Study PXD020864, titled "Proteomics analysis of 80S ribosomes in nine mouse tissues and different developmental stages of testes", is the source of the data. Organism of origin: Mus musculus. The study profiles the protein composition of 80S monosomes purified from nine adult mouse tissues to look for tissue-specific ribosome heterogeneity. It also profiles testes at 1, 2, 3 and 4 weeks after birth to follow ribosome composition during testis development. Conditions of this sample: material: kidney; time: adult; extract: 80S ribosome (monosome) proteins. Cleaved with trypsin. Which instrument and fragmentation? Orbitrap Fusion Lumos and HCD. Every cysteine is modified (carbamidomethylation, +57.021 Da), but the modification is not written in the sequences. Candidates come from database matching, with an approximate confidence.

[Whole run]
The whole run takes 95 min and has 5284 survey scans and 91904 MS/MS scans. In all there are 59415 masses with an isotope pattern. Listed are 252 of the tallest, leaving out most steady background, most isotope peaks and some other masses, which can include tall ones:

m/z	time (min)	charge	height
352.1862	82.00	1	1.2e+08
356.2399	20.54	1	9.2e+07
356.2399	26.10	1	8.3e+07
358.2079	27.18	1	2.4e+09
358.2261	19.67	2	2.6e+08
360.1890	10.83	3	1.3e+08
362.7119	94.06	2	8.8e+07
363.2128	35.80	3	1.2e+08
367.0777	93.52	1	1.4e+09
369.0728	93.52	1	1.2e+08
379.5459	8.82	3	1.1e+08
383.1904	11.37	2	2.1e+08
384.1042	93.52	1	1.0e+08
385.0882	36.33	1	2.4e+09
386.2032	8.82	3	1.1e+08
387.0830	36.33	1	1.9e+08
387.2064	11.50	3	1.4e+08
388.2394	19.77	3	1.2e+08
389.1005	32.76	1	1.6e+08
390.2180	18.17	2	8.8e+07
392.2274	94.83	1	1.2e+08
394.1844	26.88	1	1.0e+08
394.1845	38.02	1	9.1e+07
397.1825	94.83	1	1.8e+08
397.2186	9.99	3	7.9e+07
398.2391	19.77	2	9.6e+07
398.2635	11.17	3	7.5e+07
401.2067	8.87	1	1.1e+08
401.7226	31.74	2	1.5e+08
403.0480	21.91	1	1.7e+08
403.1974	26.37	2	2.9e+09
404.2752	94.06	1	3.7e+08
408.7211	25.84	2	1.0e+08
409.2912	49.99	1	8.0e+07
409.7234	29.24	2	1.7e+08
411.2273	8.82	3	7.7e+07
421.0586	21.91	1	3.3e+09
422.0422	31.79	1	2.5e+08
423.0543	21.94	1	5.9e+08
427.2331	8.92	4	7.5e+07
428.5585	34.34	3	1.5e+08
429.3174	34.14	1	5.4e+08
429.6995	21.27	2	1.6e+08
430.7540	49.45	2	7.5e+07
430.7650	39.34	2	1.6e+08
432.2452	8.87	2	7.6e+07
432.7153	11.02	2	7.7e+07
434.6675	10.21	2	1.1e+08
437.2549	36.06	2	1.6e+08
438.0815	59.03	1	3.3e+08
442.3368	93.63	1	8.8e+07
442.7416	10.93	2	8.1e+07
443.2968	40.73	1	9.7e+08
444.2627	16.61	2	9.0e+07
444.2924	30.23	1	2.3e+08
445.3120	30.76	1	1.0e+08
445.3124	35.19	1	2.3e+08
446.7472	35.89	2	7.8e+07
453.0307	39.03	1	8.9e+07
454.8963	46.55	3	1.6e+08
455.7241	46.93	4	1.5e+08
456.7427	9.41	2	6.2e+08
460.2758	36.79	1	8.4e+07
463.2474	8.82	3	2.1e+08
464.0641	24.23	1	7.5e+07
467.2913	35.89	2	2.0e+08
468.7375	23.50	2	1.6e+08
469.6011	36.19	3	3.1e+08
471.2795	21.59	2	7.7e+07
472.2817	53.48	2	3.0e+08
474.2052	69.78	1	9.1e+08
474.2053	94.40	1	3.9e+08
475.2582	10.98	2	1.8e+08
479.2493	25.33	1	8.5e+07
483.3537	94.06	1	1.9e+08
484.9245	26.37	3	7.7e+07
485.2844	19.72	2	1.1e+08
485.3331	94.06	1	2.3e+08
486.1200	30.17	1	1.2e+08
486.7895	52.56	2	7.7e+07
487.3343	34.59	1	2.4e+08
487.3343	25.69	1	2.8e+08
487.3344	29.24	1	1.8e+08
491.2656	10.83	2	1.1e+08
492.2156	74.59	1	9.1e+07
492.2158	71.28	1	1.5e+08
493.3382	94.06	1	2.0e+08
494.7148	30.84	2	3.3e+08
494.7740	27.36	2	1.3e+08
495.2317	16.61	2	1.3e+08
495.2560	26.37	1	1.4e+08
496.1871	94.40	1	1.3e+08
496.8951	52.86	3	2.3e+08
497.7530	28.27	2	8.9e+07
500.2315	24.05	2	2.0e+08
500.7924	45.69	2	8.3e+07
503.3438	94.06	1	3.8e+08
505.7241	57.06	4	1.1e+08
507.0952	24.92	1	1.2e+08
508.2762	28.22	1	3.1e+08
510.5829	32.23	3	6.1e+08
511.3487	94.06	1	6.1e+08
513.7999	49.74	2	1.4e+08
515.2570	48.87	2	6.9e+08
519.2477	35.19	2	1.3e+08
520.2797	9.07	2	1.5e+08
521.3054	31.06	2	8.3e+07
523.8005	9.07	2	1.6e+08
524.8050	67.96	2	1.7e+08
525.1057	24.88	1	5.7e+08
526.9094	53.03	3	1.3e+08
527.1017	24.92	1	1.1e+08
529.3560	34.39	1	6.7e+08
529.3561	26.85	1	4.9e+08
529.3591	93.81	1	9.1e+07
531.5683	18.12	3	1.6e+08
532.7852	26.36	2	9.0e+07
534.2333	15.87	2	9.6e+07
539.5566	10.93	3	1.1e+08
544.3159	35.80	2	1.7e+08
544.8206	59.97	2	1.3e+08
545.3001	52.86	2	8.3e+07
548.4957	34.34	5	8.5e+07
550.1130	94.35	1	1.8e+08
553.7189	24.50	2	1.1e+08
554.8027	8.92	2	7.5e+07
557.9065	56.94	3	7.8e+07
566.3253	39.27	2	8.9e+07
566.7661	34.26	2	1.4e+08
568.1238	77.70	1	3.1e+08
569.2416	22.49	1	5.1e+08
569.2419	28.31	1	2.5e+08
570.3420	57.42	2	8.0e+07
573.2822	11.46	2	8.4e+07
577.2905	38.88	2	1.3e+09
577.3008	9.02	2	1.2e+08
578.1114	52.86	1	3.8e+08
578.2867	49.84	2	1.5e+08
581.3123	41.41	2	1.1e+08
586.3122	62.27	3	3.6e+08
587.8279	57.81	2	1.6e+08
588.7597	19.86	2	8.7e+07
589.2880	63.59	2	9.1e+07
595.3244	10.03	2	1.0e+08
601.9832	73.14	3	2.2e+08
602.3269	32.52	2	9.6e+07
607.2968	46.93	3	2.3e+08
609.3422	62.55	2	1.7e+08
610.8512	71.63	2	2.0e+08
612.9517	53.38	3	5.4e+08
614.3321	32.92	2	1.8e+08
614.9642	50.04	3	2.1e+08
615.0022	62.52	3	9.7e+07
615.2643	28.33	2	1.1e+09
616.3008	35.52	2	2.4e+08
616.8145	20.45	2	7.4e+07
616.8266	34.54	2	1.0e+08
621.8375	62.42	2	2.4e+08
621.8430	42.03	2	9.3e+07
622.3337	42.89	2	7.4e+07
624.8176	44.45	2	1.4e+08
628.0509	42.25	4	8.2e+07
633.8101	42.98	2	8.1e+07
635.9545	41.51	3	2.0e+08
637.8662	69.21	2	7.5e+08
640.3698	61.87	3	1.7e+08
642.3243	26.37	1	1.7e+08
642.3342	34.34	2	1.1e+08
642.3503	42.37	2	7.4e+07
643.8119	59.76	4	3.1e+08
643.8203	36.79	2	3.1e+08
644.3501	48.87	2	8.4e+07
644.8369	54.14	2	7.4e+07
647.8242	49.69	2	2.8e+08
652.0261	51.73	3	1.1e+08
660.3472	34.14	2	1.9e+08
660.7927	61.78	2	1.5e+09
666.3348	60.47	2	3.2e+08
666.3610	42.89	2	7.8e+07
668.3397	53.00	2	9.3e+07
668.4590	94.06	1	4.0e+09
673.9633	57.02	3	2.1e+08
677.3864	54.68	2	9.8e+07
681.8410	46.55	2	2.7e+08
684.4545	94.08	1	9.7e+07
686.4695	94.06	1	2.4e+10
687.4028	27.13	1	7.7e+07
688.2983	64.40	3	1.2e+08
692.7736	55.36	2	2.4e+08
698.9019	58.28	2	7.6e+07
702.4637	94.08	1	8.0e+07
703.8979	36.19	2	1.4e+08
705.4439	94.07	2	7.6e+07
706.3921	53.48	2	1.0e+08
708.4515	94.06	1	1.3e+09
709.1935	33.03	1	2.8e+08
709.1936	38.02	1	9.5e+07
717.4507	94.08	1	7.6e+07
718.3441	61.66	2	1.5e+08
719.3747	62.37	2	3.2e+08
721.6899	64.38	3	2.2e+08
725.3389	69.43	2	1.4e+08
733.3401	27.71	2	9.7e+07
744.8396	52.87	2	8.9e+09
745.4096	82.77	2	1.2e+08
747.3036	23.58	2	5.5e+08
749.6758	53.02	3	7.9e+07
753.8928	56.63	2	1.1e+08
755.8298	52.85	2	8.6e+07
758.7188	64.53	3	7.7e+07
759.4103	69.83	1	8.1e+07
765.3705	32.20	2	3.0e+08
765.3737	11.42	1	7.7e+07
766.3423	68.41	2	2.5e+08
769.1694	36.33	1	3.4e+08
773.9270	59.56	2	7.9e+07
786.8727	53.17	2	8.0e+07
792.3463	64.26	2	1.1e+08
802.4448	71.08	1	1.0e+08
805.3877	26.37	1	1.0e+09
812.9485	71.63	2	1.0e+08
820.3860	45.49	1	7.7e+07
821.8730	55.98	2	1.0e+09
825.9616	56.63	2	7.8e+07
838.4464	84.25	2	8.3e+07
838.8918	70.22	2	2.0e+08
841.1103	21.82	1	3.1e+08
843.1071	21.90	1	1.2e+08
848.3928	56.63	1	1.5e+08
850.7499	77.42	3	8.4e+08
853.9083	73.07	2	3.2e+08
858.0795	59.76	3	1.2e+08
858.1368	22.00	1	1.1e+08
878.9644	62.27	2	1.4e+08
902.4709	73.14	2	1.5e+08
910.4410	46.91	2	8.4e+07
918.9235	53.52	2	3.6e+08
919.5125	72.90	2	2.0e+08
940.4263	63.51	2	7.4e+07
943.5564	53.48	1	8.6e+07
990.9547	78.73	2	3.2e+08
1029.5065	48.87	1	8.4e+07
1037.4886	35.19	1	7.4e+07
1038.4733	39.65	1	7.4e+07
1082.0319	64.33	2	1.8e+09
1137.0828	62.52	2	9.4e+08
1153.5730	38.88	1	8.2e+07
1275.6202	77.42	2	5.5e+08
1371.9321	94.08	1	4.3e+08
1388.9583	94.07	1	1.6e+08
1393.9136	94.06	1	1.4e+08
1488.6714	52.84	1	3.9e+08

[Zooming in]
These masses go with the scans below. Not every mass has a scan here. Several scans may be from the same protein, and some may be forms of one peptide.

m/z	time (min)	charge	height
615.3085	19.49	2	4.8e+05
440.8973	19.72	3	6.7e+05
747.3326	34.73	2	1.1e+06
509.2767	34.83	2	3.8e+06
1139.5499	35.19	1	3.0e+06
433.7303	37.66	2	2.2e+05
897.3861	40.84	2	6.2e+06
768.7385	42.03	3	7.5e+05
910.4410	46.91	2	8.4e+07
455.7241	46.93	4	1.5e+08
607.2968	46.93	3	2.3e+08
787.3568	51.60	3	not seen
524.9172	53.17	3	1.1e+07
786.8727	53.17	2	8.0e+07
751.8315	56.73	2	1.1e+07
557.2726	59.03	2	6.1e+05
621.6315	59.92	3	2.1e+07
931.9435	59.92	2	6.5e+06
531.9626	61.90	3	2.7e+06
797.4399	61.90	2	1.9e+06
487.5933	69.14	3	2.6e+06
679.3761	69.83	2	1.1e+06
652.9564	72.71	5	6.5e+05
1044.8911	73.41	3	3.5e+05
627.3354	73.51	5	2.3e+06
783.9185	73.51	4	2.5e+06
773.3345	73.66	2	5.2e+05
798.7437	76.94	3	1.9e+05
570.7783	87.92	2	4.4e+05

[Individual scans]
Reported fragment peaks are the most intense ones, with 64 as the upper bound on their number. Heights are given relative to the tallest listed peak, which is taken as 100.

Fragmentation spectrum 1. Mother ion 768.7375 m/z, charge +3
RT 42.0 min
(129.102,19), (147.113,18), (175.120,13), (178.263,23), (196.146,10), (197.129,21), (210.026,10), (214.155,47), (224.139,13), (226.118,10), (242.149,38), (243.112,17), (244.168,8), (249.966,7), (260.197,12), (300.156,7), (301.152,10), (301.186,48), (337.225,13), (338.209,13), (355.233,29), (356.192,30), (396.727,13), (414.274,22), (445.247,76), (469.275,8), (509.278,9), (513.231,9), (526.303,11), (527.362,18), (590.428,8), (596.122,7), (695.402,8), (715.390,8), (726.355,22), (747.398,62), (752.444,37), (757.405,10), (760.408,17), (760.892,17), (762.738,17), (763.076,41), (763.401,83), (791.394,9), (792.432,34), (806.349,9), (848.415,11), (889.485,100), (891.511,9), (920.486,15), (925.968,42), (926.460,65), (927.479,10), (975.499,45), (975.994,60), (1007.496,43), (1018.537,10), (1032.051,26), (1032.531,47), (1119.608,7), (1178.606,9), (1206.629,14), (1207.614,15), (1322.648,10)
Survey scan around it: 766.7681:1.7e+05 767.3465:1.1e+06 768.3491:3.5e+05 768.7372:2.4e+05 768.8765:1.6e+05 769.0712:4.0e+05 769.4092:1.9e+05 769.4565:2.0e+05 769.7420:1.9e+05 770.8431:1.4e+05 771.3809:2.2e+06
Marked peaks: y1 (175.120) | y6 (792.432) | y6^2 (396.727) | y7 (889.485) | y7^2 (445.247) | y8 (1018.537) | y10 (1206.629) | y16^2 (925.968) | y17^2 (975.499) | y18^2 (1032.051) | b2 (242.149) | b3 (355.233) | b2-18 (224.139) | b3-18 (337.225) | b3-17 (338.209) | a2 (214.155) | precursor-18^3 (762.738) | precursor-17^3 (763.076) | y17^2+i (975.994)
Top candidate: QLIVGVNKMDSTEPPYSQK(+14.02)R, probability 35%

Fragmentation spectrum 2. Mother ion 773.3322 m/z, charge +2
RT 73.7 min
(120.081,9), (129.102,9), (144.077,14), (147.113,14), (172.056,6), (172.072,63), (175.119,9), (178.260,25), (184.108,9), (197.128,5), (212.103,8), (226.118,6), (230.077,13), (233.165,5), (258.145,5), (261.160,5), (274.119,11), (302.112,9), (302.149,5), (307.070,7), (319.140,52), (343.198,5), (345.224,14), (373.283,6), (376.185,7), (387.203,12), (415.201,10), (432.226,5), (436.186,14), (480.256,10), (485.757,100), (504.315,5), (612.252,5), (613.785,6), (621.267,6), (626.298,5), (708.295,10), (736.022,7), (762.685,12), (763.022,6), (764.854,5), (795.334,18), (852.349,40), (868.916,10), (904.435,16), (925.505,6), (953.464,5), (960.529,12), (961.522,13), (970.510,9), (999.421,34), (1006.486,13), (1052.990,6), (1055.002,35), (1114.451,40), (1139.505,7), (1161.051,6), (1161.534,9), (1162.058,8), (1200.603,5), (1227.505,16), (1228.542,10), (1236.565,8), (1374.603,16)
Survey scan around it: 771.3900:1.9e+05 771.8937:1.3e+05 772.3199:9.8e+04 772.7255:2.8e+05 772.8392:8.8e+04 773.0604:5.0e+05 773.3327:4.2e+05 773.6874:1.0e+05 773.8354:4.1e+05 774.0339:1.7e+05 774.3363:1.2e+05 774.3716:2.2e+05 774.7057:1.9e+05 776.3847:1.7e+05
Marked peaks: y1 (147.113) | y3 (436.186) | y5 (621.267) | y6 (708.295) | y7 (795.334) | y8 (852.349) | y9 (999.421) | y10 (1114.451) | y12 (1374.603) | b1 (172.072) | b2 (319.140) | b3 (432.226) | y1-18 (129.102) | y2-18 (258.145) | b2-17 (302.112) | b3-17 (415.201) | a1 (144.077) | int(FL-28) (233.165) | int(FL) (261.160) | int(FLD) (376.185) | imm(F) (120.081)
Top candidate: (+43.01)-QFLDFGSSNACEK, probability 90%

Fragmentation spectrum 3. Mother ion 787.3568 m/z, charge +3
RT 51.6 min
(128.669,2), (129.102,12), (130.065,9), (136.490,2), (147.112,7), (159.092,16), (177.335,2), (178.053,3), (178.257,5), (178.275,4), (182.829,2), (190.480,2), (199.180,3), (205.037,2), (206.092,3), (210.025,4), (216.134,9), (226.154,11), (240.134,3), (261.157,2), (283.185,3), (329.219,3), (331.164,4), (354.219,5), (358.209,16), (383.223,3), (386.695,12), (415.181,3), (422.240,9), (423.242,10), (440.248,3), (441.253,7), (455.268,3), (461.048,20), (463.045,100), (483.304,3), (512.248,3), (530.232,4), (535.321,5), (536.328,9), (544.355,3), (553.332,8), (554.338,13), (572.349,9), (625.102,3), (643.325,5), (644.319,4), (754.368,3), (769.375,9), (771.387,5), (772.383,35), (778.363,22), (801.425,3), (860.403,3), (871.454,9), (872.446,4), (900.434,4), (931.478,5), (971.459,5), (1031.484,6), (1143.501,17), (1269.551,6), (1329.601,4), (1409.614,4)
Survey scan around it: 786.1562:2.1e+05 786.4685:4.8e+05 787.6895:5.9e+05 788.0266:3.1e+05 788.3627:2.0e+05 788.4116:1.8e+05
Marked peaks: y2 (261.157) | y3 (358.209) | y7 (772.383) | y7^2 (386.695) | y8 (871.454) | y9 (1031.484) | b4 (530.232) | b5 (643.325) | b6 (771.387) | b7 (900.434) | b8 (971.459) | b10 (1143.501) | b11 (1329.601) | y7-18 (754.368) | b3-18^2 (206.092) | int(PSTE) (415.181) | imm(W) (159.092)
Top candidate: HYQTIQEAGDWCVPSTEPKN, probability 99%

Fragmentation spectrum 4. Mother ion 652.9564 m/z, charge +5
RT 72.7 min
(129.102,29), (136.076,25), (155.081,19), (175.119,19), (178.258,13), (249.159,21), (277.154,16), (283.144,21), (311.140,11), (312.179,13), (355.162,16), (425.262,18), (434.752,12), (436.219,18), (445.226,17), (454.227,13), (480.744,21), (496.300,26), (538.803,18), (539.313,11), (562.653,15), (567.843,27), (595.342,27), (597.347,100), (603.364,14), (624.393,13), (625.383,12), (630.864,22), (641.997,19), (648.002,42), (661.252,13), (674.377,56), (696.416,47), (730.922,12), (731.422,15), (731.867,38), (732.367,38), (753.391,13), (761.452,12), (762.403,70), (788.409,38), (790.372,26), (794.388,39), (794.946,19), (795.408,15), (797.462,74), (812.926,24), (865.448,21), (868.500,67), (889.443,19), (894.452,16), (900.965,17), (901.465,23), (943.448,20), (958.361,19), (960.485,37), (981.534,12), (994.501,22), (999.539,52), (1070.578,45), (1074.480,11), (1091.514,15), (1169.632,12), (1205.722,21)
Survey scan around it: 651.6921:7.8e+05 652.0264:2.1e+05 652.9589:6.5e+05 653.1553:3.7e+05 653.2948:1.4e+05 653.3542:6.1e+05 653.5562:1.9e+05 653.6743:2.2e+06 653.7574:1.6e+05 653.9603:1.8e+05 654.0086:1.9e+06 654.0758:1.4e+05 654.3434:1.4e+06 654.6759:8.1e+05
Marked peaks: y1 (175.119) | y5 (624.393) | y6 (761.452) | y9^2 (538.803) | y10^2 (595.342) | y11^2 (630.864) | y12^2 (674.377) | y13^2 (730.922) | y15^2 (794.946) | y16^3 (562.653) | b15^2 (731.867) | b16^2 (788.409) | b18^2 (865.448) | b19^2 (900.965) | y13^2+i (731.422) | b15^2+i (732.367) | b19^2+i (901.465)
Top candidate: KVADALANAAGHLDDLPGALSALSDLHAHKLR, probability 90%

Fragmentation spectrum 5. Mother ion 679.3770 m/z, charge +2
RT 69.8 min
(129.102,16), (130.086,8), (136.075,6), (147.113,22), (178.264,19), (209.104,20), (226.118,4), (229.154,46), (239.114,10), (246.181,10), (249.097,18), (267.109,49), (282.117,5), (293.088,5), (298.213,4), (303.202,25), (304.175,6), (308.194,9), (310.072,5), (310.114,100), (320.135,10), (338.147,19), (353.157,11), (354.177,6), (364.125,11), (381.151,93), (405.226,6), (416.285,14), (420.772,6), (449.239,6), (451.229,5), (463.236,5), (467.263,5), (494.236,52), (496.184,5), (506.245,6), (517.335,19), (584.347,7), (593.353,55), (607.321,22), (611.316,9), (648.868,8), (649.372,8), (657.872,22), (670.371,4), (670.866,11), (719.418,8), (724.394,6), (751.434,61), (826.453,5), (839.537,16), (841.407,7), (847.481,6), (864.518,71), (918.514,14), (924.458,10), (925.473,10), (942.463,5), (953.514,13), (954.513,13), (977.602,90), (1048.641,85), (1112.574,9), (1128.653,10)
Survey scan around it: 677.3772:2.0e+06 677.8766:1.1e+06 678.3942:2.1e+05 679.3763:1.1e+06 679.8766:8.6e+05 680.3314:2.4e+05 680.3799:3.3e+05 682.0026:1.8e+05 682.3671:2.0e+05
Marked peaks: y1 (147.113) | y2 (246.181) | y3 (303.202) | y4 (416.285) | y5 (517.335) | y7 (751.434) | y8 (864.518) | y9 (977.602) | y10 (1048.641) | y11^2 (593.353) | b2 (310.114) | b3 (381.151) | b4 (494.236) | b5 (607.321) | b8 (942.463) | b10 (1112.574) | y1-18 (129.102) | y1-17 (130.086) | y2-17 (229.154) | y11-18^2 (584.347) | b8-18 (924.458) | a2 (282.117) | a3 (353.157) | precursor-18^2 (670.371) | precursor-17^2 (670.866) | int(HA) (209.104) | int(ALL) (298.213) | int(LAYT) (449.239) | imm(Y) (136.075)
Top candidate: (+43.01)-EHALLAYTLGVK, probability 90%

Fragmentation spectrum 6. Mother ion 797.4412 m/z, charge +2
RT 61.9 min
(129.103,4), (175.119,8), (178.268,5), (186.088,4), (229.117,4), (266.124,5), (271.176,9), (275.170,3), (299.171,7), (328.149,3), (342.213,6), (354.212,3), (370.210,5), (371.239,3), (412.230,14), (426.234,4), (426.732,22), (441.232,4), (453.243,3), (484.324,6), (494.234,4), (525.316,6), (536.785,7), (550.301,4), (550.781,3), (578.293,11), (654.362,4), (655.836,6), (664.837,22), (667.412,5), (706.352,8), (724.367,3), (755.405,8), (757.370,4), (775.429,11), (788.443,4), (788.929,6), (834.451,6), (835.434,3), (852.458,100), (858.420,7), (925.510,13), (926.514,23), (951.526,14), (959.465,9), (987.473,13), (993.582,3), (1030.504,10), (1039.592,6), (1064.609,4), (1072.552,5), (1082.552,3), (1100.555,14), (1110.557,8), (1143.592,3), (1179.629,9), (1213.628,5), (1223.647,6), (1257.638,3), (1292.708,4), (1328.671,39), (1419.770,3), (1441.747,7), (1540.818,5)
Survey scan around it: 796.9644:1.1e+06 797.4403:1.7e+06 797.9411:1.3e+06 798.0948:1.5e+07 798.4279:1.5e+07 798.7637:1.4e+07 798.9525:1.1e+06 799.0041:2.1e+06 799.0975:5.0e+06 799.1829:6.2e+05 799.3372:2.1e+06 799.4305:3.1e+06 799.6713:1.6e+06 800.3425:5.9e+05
Marked peaks: y1 (175.119) | y3 (371.239) | y4 (484.324) | b9 (1110.557) | b10 (1223.647) | b12 (1419.770) | y3-17 (354.212) | y8-17 (993.582) | b7-18 (835.434) | precursor-18^2 (788.443) | precursor-17^2 (788.929)
Top candidate: TSFTFLRQELPVR, probability 90%

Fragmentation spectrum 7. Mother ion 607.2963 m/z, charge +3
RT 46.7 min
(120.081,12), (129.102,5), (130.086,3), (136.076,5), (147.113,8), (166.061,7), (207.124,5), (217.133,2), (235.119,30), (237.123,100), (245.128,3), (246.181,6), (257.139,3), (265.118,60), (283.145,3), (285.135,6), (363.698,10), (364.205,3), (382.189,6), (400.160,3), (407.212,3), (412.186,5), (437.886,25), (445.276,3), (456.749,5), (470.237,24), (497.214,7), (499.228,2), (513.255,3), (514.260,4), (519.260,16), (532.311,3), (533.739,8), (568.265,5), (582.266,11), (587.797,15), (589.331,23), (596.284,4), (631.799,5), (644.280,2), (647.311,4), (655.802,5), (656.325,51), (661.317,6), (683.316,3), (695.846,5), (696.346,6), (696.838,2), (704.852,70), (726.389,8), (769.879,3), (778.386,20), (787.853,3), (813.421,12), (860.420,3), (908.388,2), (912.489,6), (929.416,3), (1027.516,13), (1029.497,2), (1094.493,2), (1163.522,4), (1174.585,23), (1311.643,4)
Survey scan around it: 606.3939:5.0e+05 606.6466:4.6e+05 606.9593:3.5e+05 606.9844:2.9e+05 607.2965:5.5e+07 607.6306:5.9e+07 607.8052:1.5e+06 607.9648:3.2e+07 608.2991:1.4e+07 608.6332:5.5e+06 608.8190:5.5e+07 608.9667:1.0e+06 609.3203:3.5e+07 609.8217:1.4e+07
Marked peaks: y1 (147.113) | y2 (246.181) | y4 (445.276) | y5 (532.311) | y6 (589.331) | y7 (726.389) | y7^2 (363.698) | y8 (813.421) | y8^2 (407.212) | y9 (912.489) | y9^2 (456.749) | y10 (1027.516) | y10^2 (514.260) | y11 (1174.585) | y11^2 (587.797) | y12 (1311.643) | y12^2 (656.325) | y13^2 (704.852) | y13^3 (470.237) | y14^2 (778.386) | y14^3 (519.260) | b2 (265.118) | b3 (412.186) | b7 (908.388) | b9 (1094.493) | b14^2 (787.853) | y1-18 (129.102) | y1-17 (130.086) | y13-18^2 (695.846) | y14-17^2 (769.879) | a2 (237.123) | int(PH-28) (207.124) | int(FP-28) (217.133) | int(PH) (235.119) | int(FP) (245.128) | int(HF-28) (257.139) | int(HF) (285.135) | int(FPH) (382.189) | int(HFD) (400.160) | int(PHFD) (497.214) | int(HFDV) (499.228) | int(PHFDV) (596.284) | int(PHFDVS) (683.316) | imm(F) (120.081) | imm(Y) (136.076) | y13-18^2+i (696.346)
Top candidate: TYFPHFDVSHGSAQVK, probability 99%

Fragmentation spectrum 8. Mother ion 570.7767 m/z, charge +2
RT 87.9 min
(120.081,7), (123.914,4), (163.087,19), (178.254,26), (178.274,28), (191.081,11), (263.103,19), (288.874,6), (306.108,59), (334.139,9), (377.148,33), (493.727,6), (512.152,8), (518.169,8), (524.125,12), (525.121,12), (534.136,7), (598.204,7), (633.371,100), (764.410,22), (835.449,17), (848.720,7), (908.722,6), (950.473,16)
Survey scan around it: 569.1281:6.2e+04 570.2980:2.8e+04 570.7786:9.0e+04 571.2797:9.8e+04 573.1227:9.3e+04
Marked peaks: y5 (633.371) | y6 (764.410) | y7 (835.449) | y8 (950.473) | b1 (191.081) | b2 (306.108) | b3 (377.148) | a1 (163.087) | imm(F) (120.081)
Top candidate: (+43.01)-FDAMPFTLR, probability 90%

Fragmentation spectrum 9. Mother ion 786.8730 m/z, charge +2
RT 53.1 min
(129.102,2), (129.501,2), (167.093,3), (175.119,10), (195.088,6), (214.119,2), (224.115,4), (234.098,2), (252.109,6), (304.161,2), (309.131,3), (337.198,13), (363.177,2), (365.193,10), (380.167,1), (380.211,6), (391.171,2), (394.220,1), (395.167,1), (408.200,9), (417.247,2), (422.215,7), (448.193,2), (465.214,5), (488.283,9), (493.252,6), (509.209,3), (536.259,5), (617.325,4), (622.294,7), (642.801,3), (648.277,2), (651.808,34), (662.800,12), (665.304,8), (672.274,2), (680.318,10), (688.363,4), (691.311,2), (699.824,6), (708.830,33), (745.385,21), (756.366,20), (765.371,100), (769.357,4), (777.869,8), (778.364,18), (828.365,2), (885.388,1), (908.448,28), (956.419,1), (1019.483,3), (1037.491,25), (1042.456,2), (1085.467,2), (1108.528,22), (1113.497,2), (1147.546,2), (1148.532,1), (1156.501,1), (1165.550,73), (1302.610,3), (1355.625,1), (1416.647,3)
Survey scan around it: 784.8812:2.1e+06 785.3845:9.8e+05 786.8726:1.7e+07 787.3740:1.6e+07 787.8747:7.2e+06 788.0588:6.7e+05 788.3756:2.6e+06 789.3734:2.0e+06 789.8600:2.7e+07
Marked peaks: y1 (175.119) | y2 (304.161) | y3 (417.247) | y4 (488.283) | y5 (617.325) | y6 (688.363) | y7 (745.385) | y8 (908.448) | y9 (1037.491) | y10 (1108.528) | y11 (1165.550) | y12 (1302.610) | y12^2 (651.808) | y13^2 (680.318) | y14 (1416.647) | y14^2 (708.830) | b2 (214.119) | b4 (408.200) | b6 (536.259) | b7 (665.304) | b8 (828.365) | b9 (885.388) | b10 (956.419) | b11 (1085.467) | b12 (1156.501) | b14^2 (699.824) | y9-18 (1019.483) | y11-18 (1147.546) | y11-17 (1148.532) | y12-18^2 (642.801) | a1 (129.102) | precursor-18^2 (777.869) | precursor-17^2 (778.364) | int(GH-28) (167.093) | int(GH) (195.088) | int(GGH) (252.109) | int(GGHG) (309.131) | int(HGAE) (395.167)
Top candidate: (+43.01)-IGGHGAEYGAEALER, probability 85%

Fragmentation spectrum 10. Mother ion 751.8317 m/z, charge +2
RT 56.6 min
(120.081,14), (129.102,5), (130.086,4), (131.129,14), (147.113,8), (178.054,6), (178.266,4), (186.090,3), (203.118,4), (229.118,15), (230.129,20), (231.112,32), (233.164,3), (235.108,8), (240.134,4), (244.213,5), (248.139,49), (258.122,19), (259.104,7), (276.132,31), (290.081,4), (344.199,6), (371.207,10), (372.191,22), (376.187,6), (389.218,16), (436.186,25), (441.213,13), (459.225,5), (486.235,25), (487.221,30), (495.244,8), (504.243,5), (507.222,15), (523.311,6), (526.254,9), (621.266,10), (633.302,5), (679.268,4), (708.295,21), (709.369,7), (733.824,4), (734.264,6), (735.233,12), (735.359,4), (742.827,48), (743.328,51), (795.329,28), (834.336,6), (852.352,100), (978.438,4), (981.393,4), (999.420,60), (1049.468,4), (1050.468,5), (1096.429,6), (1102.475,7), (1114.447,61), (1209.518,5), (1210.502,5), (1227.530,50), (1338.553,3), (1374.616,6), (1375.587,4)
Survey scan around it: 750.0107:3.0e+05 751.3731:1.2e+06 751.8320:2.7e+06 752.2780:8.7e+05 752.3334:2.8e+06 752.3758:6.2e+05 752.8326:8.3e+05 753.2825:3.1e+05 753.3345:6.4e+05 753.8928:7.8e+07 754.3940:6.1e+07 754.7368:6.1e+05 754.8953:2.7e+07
Compared with scan 2, the neutral mass is about 43.00 Da lighter. The peaks in common include scan 2's y1, y3, y5, y6, y7, y8, y9 and y10. Moved by the same mass: scan 2's b2 to 276.132, b3 to 389.218.
Marked peaks: y1 (147.113) | y3 (436.186) | y4 (507.222) | y5 (621.266) | y6 (708.295) | y7 (795.329) | y8 (852.352) | y9 (999.420) | y10 (1114.447) | b2 (276.132) | b3 (389.218) | b4 (504.243) | y1-18 (129.102) | y1-17 (130.086) | y8-18 (834.336) | y10-18 (1096.429) | b2-18 (258.122) | b3-18 (371.207) | b3-17 (372.191) | b4-18 (486.235) | b4-17 (487.221) | b5-18 (633.302) | b9-18 (978.438) | b10-18 (1049.468) | b12-18 (1338.553) | a2 (248.139) | precursor-18^2 (742.827) | int(LD) (229.118) | int(CE) (290.081) | int(FLD) (376.187) | imm(F) (120.081) | precursor-18^2+i (743.328) | b10-18+i (1050.468)
Top candidate: QFLDFGSSNACEK, probability 99%

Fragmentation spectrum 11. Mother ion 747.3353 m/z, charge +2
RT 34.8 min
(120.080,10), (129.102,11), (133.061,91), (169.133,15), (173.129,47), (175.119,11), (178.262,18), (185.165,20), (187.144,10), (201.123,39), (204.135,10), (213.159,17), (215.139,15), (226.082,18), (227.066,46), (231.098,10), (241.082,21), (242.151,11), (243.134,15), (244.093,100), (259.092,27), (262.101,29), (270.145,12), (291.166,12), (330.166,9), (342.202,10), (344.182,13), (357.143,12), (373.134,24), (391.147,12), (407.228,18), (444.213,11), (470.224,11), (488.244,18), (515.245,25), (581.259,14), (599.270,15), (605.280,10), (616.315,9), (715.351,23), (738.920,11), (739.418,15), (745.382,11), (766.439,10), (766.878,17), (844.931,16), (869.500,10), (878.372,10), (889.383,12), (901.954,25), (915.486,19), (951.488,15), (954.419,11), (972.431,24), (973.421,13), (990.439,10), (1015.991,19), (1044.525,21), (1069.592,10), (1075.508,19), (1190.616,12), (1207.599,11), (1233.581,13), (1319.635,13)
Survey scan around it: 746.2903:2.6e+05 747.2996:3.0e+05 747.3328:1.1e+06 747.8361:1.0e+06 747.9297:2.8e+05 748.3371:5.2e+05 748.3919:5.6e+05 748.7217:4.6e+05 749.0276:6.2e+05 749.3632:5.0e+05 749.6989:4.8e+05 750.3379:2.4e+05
Marked peaks: y1 (133.061) | y2 (262.101) | y3 (391.147) | y5 (605.280) | y8 (878.372) | b2 (201.123) | b3 (330.166) | b4 (444.213) | b5 (515.245) | b9 (889.383) | b10 (990.439) | y2-18 (244.093) | y3-18 (373.134) | b6-17 (599.270) | b10-18 (972.431) | b10-17 (973.421) | a2 (173.129) | int(TL-28) (187.144) | int(TL) (215.139) | int(ET) (231.098) | int(EE-18) (241.082) | int(LE) (243.134) | int(EE) (259.092) | int(ETL) (344.182)
Top candidate: TVENATSGETLEEN, probability 99%

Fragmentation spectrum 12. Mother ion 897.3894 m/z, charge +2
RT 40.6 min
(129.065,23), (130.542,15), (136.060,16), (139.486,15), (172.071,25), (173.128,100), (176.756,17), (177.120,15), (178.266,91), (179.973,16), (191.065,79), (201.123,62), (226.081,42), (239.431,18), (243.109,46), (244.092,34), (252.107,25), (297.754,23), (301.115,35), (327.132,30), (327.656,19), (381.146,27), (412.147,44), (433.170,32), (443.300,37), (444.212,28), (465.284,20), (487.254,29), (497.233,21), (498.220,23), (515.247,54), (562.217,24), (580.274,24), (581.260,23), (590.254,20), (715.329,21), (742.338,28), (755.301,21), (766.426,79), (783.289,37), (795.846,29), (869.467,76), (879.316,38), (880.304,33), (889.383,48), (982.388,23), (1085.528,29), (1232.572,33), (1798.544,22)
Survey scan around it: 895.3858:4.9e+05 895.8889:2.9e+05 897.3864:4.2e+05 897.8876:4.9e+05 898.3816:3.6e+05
Against scan 11, the neutral mass is about 300.11 Da heavier. Recurring here: that scan's b2, b4, b5 and b9. Moved by the same mass: that scan's y1 to 433.170 (y5 here), y2 to 562.217 (y6 here).
Marked peaks: y2 (191.065) | y5 (433.170) | y6 (562.217) | b2 (201.123) | b4 (444.212) | b5 (515.247) | b9 (889.383) | b12 (1232.572) | y3-18 (244.092) | y4-18 (301.115) | b5-18 (497.233) | b5-17 (498.220) | b8-18 (742.338) | b11-18 (1085.528) | a2 (173.128) | a5 (487.254) | int(NGA) (243.109)
Top candidate: TVENATSGETLEENGAGD, probability 90%

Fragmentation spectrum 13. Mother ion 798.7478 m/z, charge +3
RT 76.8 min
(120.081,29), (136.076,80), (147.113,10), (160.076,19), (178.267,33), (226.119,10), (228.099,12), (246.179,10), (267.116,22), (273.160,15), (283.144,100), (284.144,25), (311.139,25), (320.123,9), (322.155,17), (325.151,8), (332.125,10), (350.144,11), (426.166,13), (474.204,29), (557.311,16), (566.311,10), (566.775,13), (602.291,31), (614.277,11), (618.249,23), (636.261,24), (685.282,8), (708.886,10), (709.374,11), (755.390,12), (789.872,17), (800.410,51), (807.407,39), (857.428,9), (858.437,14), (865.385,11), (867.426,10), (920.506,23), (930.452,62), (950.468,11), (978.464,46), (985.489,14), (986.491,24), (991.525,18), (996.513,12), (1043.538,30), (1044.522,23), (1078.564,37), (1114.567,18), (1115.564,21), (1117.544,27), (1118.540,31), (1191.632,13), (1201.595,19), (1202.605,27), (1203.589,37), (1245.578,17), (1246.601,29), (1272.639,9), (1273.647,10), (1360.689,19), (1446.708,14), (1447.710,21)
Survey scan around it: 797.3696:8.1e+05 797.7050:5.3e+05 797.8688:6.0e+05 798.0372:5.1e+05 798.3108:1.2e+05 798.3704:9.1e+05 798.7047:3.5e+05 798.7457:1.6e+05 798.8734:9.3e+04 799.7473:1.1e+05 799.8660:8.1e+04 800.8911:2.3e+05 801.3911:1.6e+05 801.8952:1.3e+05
Marked peaks: y1 (147.113) | y7 (807.407) | y8 (920.506) | y9 (991.525) | y10 (1078.564) | y11 (1191.632) | y14^2 (708.886) | b9 (865.385) | b10 (978.464) | b12^2 (566.775) | b13 (1203.589) | b13^2 (602.291) | y19-18^2 (996.513) | b4-17 (311.139) | b23-18^2 (1115.564) | a10 (950.468) | int(PGA) (226.119)
Top candidate: ANAAGHLDDLPGALSALSDLHAHK, probability 90%

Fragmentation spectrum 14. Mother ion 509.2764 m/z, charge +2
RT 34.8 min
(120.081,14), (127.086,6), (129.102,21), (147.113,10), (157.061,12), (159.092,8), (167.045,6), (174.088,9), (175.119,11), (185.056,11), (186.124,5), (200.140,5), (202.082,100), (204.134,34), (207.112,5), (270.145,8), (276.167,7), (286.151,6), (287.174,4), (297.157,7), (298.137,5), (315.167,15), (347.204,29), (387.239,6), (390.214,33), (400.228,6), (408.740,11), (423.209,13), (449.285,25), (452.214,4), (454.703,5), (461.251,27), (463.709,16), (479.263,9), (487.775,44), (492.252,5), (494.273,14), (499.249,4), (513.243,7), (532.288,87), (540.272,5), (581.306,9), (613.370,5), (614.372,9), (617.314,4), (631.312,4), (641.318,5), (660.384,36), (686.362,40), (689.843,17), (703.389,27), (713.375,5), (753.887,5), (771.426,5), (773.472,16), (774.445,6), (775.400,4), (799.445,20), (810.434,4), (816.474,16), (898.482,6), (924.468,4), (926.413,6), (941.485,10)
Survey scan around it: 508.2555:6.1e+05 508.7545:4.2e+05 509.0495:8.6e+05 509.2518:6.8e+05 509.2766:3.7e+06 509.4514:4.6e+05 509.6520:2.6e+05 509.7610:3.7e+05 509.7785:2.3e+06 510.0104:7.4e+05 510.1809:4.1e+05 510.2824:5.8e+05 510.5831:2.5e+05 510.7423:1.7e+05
Marked peaks: y1 (147.113) | y2 (204.134) | y3 (390.214) | y4 (461.251) | y5 (532.288) | y6 (703.389) | y7 (816.474) | y7^2 (408.740) | b2 (202.082) | b3 (315.167) | y1-18 (129.102) | y2-18 (186.124) | y6-17 (686.362) | y7-17 (799.445) | y7-17^2 (400.228) | b2-17 (185.056) | b3-18 (297.157) | b3-17 (298.137) | a2 (174.088) | a3 (287.174) | imm(W) (159.092)
Top candidate: SNIK(+43.01)AAWGK, probability 90%

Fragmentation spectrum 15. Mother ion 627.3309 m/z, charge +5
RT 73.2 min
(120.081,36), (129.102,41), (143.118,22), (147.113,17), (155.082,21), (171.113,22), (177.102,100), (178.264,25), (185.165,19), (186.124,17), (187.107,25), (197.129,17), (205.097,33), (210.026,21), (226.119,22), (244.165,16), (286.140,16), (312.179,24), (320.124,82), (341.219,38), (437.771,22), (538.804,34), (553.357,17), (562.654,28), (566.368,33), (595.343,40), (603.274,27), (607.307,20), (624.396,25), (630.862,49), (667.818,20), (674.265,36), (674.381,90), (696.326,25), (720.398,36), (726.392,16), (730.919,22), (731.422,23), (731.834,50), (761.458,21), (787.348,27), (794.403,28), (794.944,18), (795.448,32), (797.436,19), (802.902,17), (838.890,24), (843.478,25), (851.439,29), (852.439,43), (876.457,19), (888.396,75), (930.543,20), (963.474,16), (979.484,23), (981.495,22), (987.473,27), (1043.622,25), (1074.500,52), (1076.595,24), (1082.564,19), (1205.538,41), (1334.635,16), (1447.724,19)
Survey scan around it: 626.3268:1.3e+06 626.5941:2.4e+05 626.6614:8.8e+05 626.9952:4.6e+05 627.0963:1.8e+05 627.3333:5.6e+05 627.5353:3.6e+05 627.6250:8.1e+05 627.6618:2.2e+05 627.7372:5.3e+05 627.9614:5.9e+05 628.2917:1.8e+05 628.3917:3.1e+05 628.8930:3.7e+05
Relative to scan 4, the neutral mass is about 128.13 Da lighter. The peaks in common include scan 4's y6, y9^2, y10^2, y11^2, y12^2, y13^2, y15^2 and y16^3. Shifted by that mass, divided by the ion's charge: that scan's b15^2 to 667.818 (b14^2 here).
Marked peaks: y4 (553.357) | y5 (624.396) | y6 (761.458) | y7^2 (437.771) | y9 (1076.595) | y9^2 (538.804) | y10^2 (595.343) | y11^2 (630.862) | y12^2 (674.381) | y13^2 (730.919) | y15^2 (794.944) | y16^2 (843.478) | y16^3 (562.654) | b2 (171.113) | b3 (286.140) | b14 (1334.635) | b14^2 (667.818) | b15 (1447.724) | a2 (143.118) | int(PGA) (226.119) | y13^2+i (731.422) | y15^2+i (795.448)
Top candidate: VADALANAAGHLDDLPGALSALSDLHAHKLR, probability 90%
Looks chimeric with: AGKPVICATQMLESMIK (3+, m/z 626.33): y1 (147.113) | b6 (566.368) | y6 (720.398) | b7 (726.392) | b8 (797.436) | y7 (851.439)

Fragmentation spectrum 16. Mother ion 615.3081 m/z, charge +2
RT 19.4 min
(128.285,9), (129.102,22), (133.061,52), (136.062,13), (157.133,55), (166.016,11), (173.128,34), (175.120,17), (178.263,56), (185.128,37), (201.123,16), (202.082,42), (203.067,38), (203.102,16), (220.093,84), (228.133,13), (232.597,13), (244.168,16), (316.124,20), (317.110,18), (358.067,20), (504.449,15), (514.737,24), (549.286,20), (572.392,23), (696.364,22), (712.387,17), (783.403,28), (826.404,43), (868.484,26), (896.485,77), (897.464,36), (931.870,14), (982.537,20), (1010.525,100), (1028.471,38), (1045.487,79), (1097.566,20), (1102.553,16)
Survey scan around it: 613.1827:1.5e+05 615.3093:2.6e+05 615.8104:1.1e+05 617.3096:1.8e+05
Marked peaks: y1 (133.061) | y2 (220.093) | y9 (1045.487) | b2 (185.128) | b6 (696.364) | b7 (783.403) | b8 (896.485) | b9 (1010.525) | b10 (1097.566) | b10^2 (549.286) | y2-18 (202.082) | y2-17 (203.067) | y3-18 (316.124) | y3-17 (317.110) | y9-17 (1028.471) | y9-17^2 (514.737) | a2 (157.133) | a8 (868.484) | a9 (982.537) | int(SL-28) (173.128) | int(SL) (201.123) | int(LN) (228.133)
Top candidate: LAPREESLNSN, probability 99%

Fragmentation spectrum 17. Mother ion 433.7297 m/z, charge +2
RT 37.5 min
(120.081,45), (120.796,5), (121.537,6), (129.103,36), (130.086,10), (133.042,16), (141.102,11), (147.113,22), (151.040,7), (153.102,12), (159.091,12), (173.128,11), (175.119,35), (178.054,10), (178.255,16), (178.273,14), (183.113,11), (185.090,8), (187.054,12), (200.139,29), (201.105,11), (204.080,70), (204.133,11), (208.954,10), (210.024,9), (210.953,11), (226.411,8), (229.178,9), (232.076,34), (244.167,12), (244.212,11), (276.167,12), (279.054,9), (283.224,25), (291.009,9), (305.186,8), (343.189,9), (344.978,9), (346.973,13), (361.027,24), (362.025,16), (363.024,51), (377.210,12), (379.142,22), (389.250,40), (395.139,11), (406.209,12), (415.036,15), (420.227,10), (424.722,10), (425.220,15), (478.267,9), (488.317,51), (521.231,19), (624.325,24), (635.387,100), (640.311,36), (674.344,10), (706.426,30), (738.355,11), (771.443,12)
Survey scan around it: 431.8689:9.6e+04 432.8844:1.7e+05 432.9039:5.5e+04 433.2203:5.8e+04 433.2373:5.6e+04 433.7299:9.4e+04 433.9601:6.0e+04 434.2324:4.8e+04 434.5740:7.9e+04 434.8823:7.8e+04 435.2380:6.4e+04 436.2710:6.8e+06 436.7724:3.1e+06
Marked peaks: y1 (175.119) | y2 (276.167) | y3 (389.250) | y4 (488.317) | y5 (635.387) | y6 (706.426) | b2 (232.076) | b3 (379.142) | b6-18 (674.344) | a1 (133.042) | a2 (204.080) | precursor-18^2 (424.722) | precursor-17^2 (425.220) | imm(F) (120.081)
Top candidate: CAFVLTR, probability 99%

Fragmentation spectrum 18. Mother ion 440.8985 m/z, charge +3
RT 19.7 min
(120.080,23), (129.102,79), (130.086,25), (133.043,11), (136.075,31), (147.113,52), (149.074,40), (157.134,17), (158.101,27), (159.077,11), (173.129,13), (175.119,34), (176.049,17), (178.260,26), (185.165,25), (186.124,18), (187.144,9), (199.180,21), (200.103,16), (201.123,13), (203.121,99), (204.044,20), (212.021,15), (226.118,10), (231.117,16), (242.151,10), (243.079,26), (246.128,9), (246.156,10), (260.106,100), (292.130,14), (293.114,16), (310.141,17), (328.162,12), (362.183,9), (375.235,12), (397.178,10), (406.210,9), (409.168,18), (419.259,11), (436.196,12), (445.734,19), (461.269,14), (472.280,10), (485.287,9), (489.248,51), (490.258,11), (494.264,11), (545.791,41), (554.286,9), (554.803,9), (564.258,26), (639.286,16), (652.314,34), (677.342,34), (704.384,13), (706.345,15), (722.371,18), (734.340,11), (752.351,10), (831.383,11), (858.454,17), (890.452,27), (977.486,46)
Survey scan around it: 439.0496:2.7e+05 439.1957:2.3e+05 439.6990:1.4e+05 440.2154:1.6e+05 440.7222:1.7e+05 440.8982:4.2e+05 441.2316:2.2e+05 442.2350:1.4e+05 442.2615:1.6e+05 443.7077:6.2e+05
Marked peaks: y1 (147.113) | y4 (461.269) | y6 (704.384) | y8 (890.452) | y8^2 (445.734) | y9 (977.486) | y9^2 (489.248) | y10^2 (545.791) | b2 (231.117) | y1-18 (129.102) | y1-17 (130.086) | a2 (203.121)
Top candidate: MVLSGEDKSNIK, probability 99%

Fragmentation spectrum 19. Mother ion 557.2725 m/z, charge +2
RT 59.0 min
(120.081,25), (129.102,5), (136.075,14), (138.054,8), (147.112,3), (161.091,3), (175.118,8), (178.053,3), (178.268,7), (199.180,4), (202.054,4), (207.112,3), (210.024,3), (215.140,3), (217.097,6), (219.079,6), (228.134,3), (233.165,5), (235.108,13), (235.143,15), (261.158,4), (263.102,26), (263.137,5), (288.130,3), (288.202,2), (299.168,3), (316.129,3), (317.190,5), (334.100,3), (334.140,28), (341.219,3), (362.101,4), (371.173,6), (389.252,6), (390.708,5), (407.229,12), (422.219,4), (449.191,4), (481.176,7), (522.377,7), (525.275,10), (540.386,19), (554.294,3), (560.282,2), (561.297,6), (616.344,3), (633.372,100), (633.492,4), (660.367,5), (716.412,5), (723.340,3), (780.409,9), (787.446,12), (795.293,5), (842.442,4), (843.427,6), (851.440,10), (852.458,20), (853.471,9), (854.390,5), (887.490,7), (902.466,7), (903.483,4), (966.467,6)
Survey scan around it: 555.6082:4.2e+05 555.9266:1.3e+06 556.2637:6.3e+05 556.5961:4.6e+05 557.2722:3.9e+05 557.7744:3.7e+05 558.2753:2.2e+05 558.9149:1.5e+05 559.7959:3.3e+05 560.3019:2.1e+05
Marked peaks: y1 (175.118) | y2 (288.202) | y3 (389.252) | y5 (633.372) | y5^2 (317.190) | y6 (780.409) | y6^2 (390.708) | y7 (851.440) | y8 (966.467) | b2 (263.102) | b3 (334.140) | b4 (481.176) | y5-17 (616.344) | y6-64 (716.412) | y7-64 (787.446) | b3-18 (316.129) | a2 (235.108) | precursor-64^2 (525.275) | int(TL) (215.140) | int(AM(+15.99)) (219.079) | imm(F) (120.081)
Top candidate: FDAM(+15.99)PFTLR, probability 99%
Looks chimeric with: LINLVGESLR (2+, m/z 557.33): b3 (341.219) | y5 (561.297) | y6 (660.367) | y8 (887.490)

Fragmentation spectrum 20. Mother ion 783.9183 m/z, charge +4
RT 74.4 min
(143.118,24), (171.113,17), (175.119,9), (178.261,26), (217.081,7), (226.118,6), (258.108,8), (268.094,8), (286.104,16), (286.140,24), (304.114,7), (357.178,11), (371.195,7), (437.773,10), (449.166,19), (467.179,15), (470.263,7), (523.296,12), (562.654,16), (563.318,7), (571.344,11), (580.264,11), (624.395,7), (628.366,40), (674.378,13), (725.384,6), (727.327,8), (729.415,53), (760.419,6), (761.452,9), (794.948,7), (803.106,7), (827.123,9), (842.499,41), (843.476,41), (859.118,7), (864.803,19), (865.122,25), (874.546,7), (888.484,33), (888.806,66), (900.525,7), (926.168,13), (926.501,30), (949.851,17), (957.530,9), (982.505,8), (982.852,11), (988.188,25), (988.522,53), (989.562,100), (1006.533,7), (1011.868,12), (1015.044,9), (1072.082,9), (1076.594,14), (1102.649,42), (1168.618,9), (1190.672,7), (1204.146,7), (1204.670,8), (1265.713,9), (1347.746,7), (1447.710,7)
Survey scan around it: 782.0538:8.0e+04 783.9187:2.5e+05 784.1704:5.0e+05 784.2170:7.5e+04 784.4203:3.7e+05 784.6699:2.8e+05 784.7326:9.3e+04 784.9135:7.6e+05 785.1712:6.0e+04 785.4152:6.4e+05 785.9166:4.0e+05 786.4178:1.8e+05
The same neutral mass as scan 15, in a different charge state. Shared peaks include scan 15's y5, y6, y7^2, y9, y12^2, y15^2, y16^2 and y16^3.
Marked peaks: y1 (175.119) | y5 (624.395) | y6 (761.452) | y7 (874.546) | y7^2 (437.773) | y8 (989.562) | y9 (1076.594) | y12 (1347.746) | y12^2 (674.378) | y15^2 (794.948) | y16^2 (843.476) | y16^3 (562.654) | y18^2 (957.530) | y19^2 (1015.044) | y21^3 (760.419) | y22^2 (1168.618) | y23^2 (1204.146) | y23^3 (803.106) | y25^3 (864.803) | y27^3 (926.168) | y28^3 (949.851) | y29^3 (988.188) | y30^3 (1011.868) | b2 (171.113) | b3 (286.140) | b4 (357.178) | b5 (470.263) | b15 (1447.710) | y19-17^2 (1006.533) | a2 (143.118) | int(PGA) (226.118) | int(ADA) (258.108) | int(ADAL) (371.195) | y27^3+i (926.501) | y29^3+i (988.522)
Top candidate: VADALANAAGHLDDLPGALSALSDLHAHKLR, probability 99%

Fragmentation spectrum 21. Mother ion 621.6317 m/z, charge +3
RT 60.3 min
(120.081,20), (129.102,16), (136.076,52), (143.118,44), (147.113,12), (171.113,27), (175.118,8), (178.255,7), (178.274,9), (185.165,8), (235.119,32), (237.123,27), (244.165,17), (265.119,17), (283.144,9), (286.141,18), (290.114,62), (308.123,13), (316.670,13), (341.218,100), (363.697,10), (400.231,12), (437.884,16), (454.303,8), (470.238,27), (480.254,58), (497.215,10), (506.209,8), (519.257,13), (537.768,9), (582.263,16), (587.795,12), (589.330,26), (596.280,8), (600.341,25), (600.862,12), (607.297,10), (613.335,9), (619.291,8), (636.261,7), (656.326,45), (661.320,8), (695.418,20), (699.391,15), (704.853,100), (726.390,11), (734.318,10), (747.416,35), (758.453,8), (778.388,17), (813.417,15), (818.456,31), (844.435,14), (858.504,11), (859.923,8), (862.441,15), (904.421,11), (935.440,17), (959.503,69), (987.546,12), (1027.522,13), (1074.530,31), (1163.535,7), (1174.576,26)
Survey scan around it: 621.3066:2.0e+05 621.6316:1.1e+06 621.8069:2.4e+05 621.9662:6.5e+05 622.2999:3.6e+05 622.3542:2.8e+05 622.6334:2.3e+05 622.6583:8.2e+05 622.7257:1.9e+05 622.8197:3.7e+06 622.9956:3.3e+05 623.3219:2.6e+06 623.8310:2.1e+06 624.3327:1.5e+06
Compared with scan 7, the neutral mass is about 43.01 Da heavier. Recurring here: that scan's y10, y11, y11^2, y12^2, y13^2, y13^3, y14^2 and y14^3. Moved by the same mass: that scan's b2 to 308.123.
Marked peaks: y1 (147.113) | y6 (589.330) | y7 (726.390) | y7^2 (363.697) | y8 (813.417) | y10 (1027.522) | y11 (1174.576) | y11^2 (587.795) | y12^2 (656.326) | y13^2 (704.853) | y13^3 (470.238) | y14^2 (778.388) | y14^3 (519.257) | y15^2 (859.923) | b2 (308.123) | y1-18 (129.102) | b2-18 (290.114) | int(PHFD) (497.215) | int(PHFDV) (596.280) | imm(F) (120.081) | imm(Y) (136.076)
Top candidate: (+43.01)-TYFPHFDVSHGSAQVK, probability 85%

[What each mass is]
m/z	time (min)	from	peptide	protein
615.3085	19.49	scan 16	LAPREESLNSN	Nemf
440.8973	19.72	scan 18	MVLSGEDKSNIK	Hba-a1
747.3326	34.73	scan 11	TVENATSGETLEEN	Pa2g4
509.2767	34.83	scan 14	SNIK(+43.01)AAWGK	Hba-a1
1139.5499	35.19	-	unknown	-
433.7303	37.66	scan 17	CAFVLTR	Renbp
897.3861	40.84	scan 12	TVENATSGETLEENGAGD	Pa2g4
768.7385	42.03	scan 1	QLIVGVNKMDSTEPPYSQK(+14.02)R (only a guess)	Eef1a1, if the peptide is right
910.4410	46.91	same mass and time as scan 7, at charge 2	TYFPHFDVSHGSAQVK	Hba-a1
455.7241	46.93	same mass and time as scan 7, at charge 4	TYFPHFDVSHGSAQVK	Hba-a1
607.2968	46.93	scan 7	TYFPHFDVSHGSAQVK	Hba-a1
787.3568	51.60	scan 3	HYQTIQEAGDWCVPSTEPKN	Pdk2
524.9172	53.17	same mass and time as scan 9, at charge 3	(+43.01)-IGGHGAEYGAEALER	Hba-a1
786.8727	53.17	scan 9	(+43.01)-IGGHGAEYGAEALER	Hba-a1
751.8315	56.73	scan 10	QFLDFGSSNACEK	Pdk2
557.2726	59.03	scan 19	FDAM(+15.99)PFTLR	Pa2g4
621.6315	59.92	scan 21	(+43.01)-TYFPHFDVSHGSAQVK	Hba-a1
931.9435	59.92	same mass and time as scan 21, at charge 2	(+43.01)-TYFPHFDVSHGSAQVK	Hba-a1
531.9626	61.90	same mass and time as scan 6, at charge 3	TSFTFLRQELPVR	Pdk2
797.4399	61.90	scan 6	TSFTFLRQELPVR	Pdk2
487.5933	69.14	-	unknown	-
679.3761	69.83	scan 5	(+43.01)-EHALLAYTLGVK	Eef1a1 (or a close relative)
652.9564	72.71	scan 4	KVADALANAAGHLDDLPGALSALSDLHAHKLR	Hba-a1
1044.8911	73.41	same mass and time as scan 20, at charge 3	VADALANAAGHLDDLPGALSALSDLHAHKLR	Hba-a1
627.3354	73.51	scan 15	VADALANAAGHLDDLPGALSALSDLHAHKLR	Hba-a1
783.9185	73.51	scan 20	VADALANAAGHLDDLPGALSALSDLHAHKLR	Hba-a1
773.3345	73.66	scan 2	(+43.01)-QFLDFGSSNACEK	Pdk2
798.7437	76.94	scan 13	ANAAGHLDDLPGALSALSDLHAHK	Hba-a1
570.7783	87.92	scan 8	(+43.01)-FDAMPFTLR	Pa2g4

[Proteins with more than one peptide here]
- Scans 2, 3, 6 and 10: 3 peptides of [Pyruvate dehydrogenase (acetyl-transferring)] kinase isozyme 2, mitochondrial (Pdk2, Q9JK42). These scans cover residues 35-60 and 381-400 of its 407 residues.
- Scans 4, 7, 9, 13, 14, 15, 18, 20 and 21: 7 peptides of Alpha globin 1 (Hba-a1, Q91VB8). These scans cover residues 1-32, 42-57 and 62-93 of its 142 residues.
- Scans 8, 11, 12 and 19: 3 peptides of Proliferation-associated protein 2G4 (Pa2g4, P50580). These scans cover residues 273-281 and 377-394 of its 394 residues.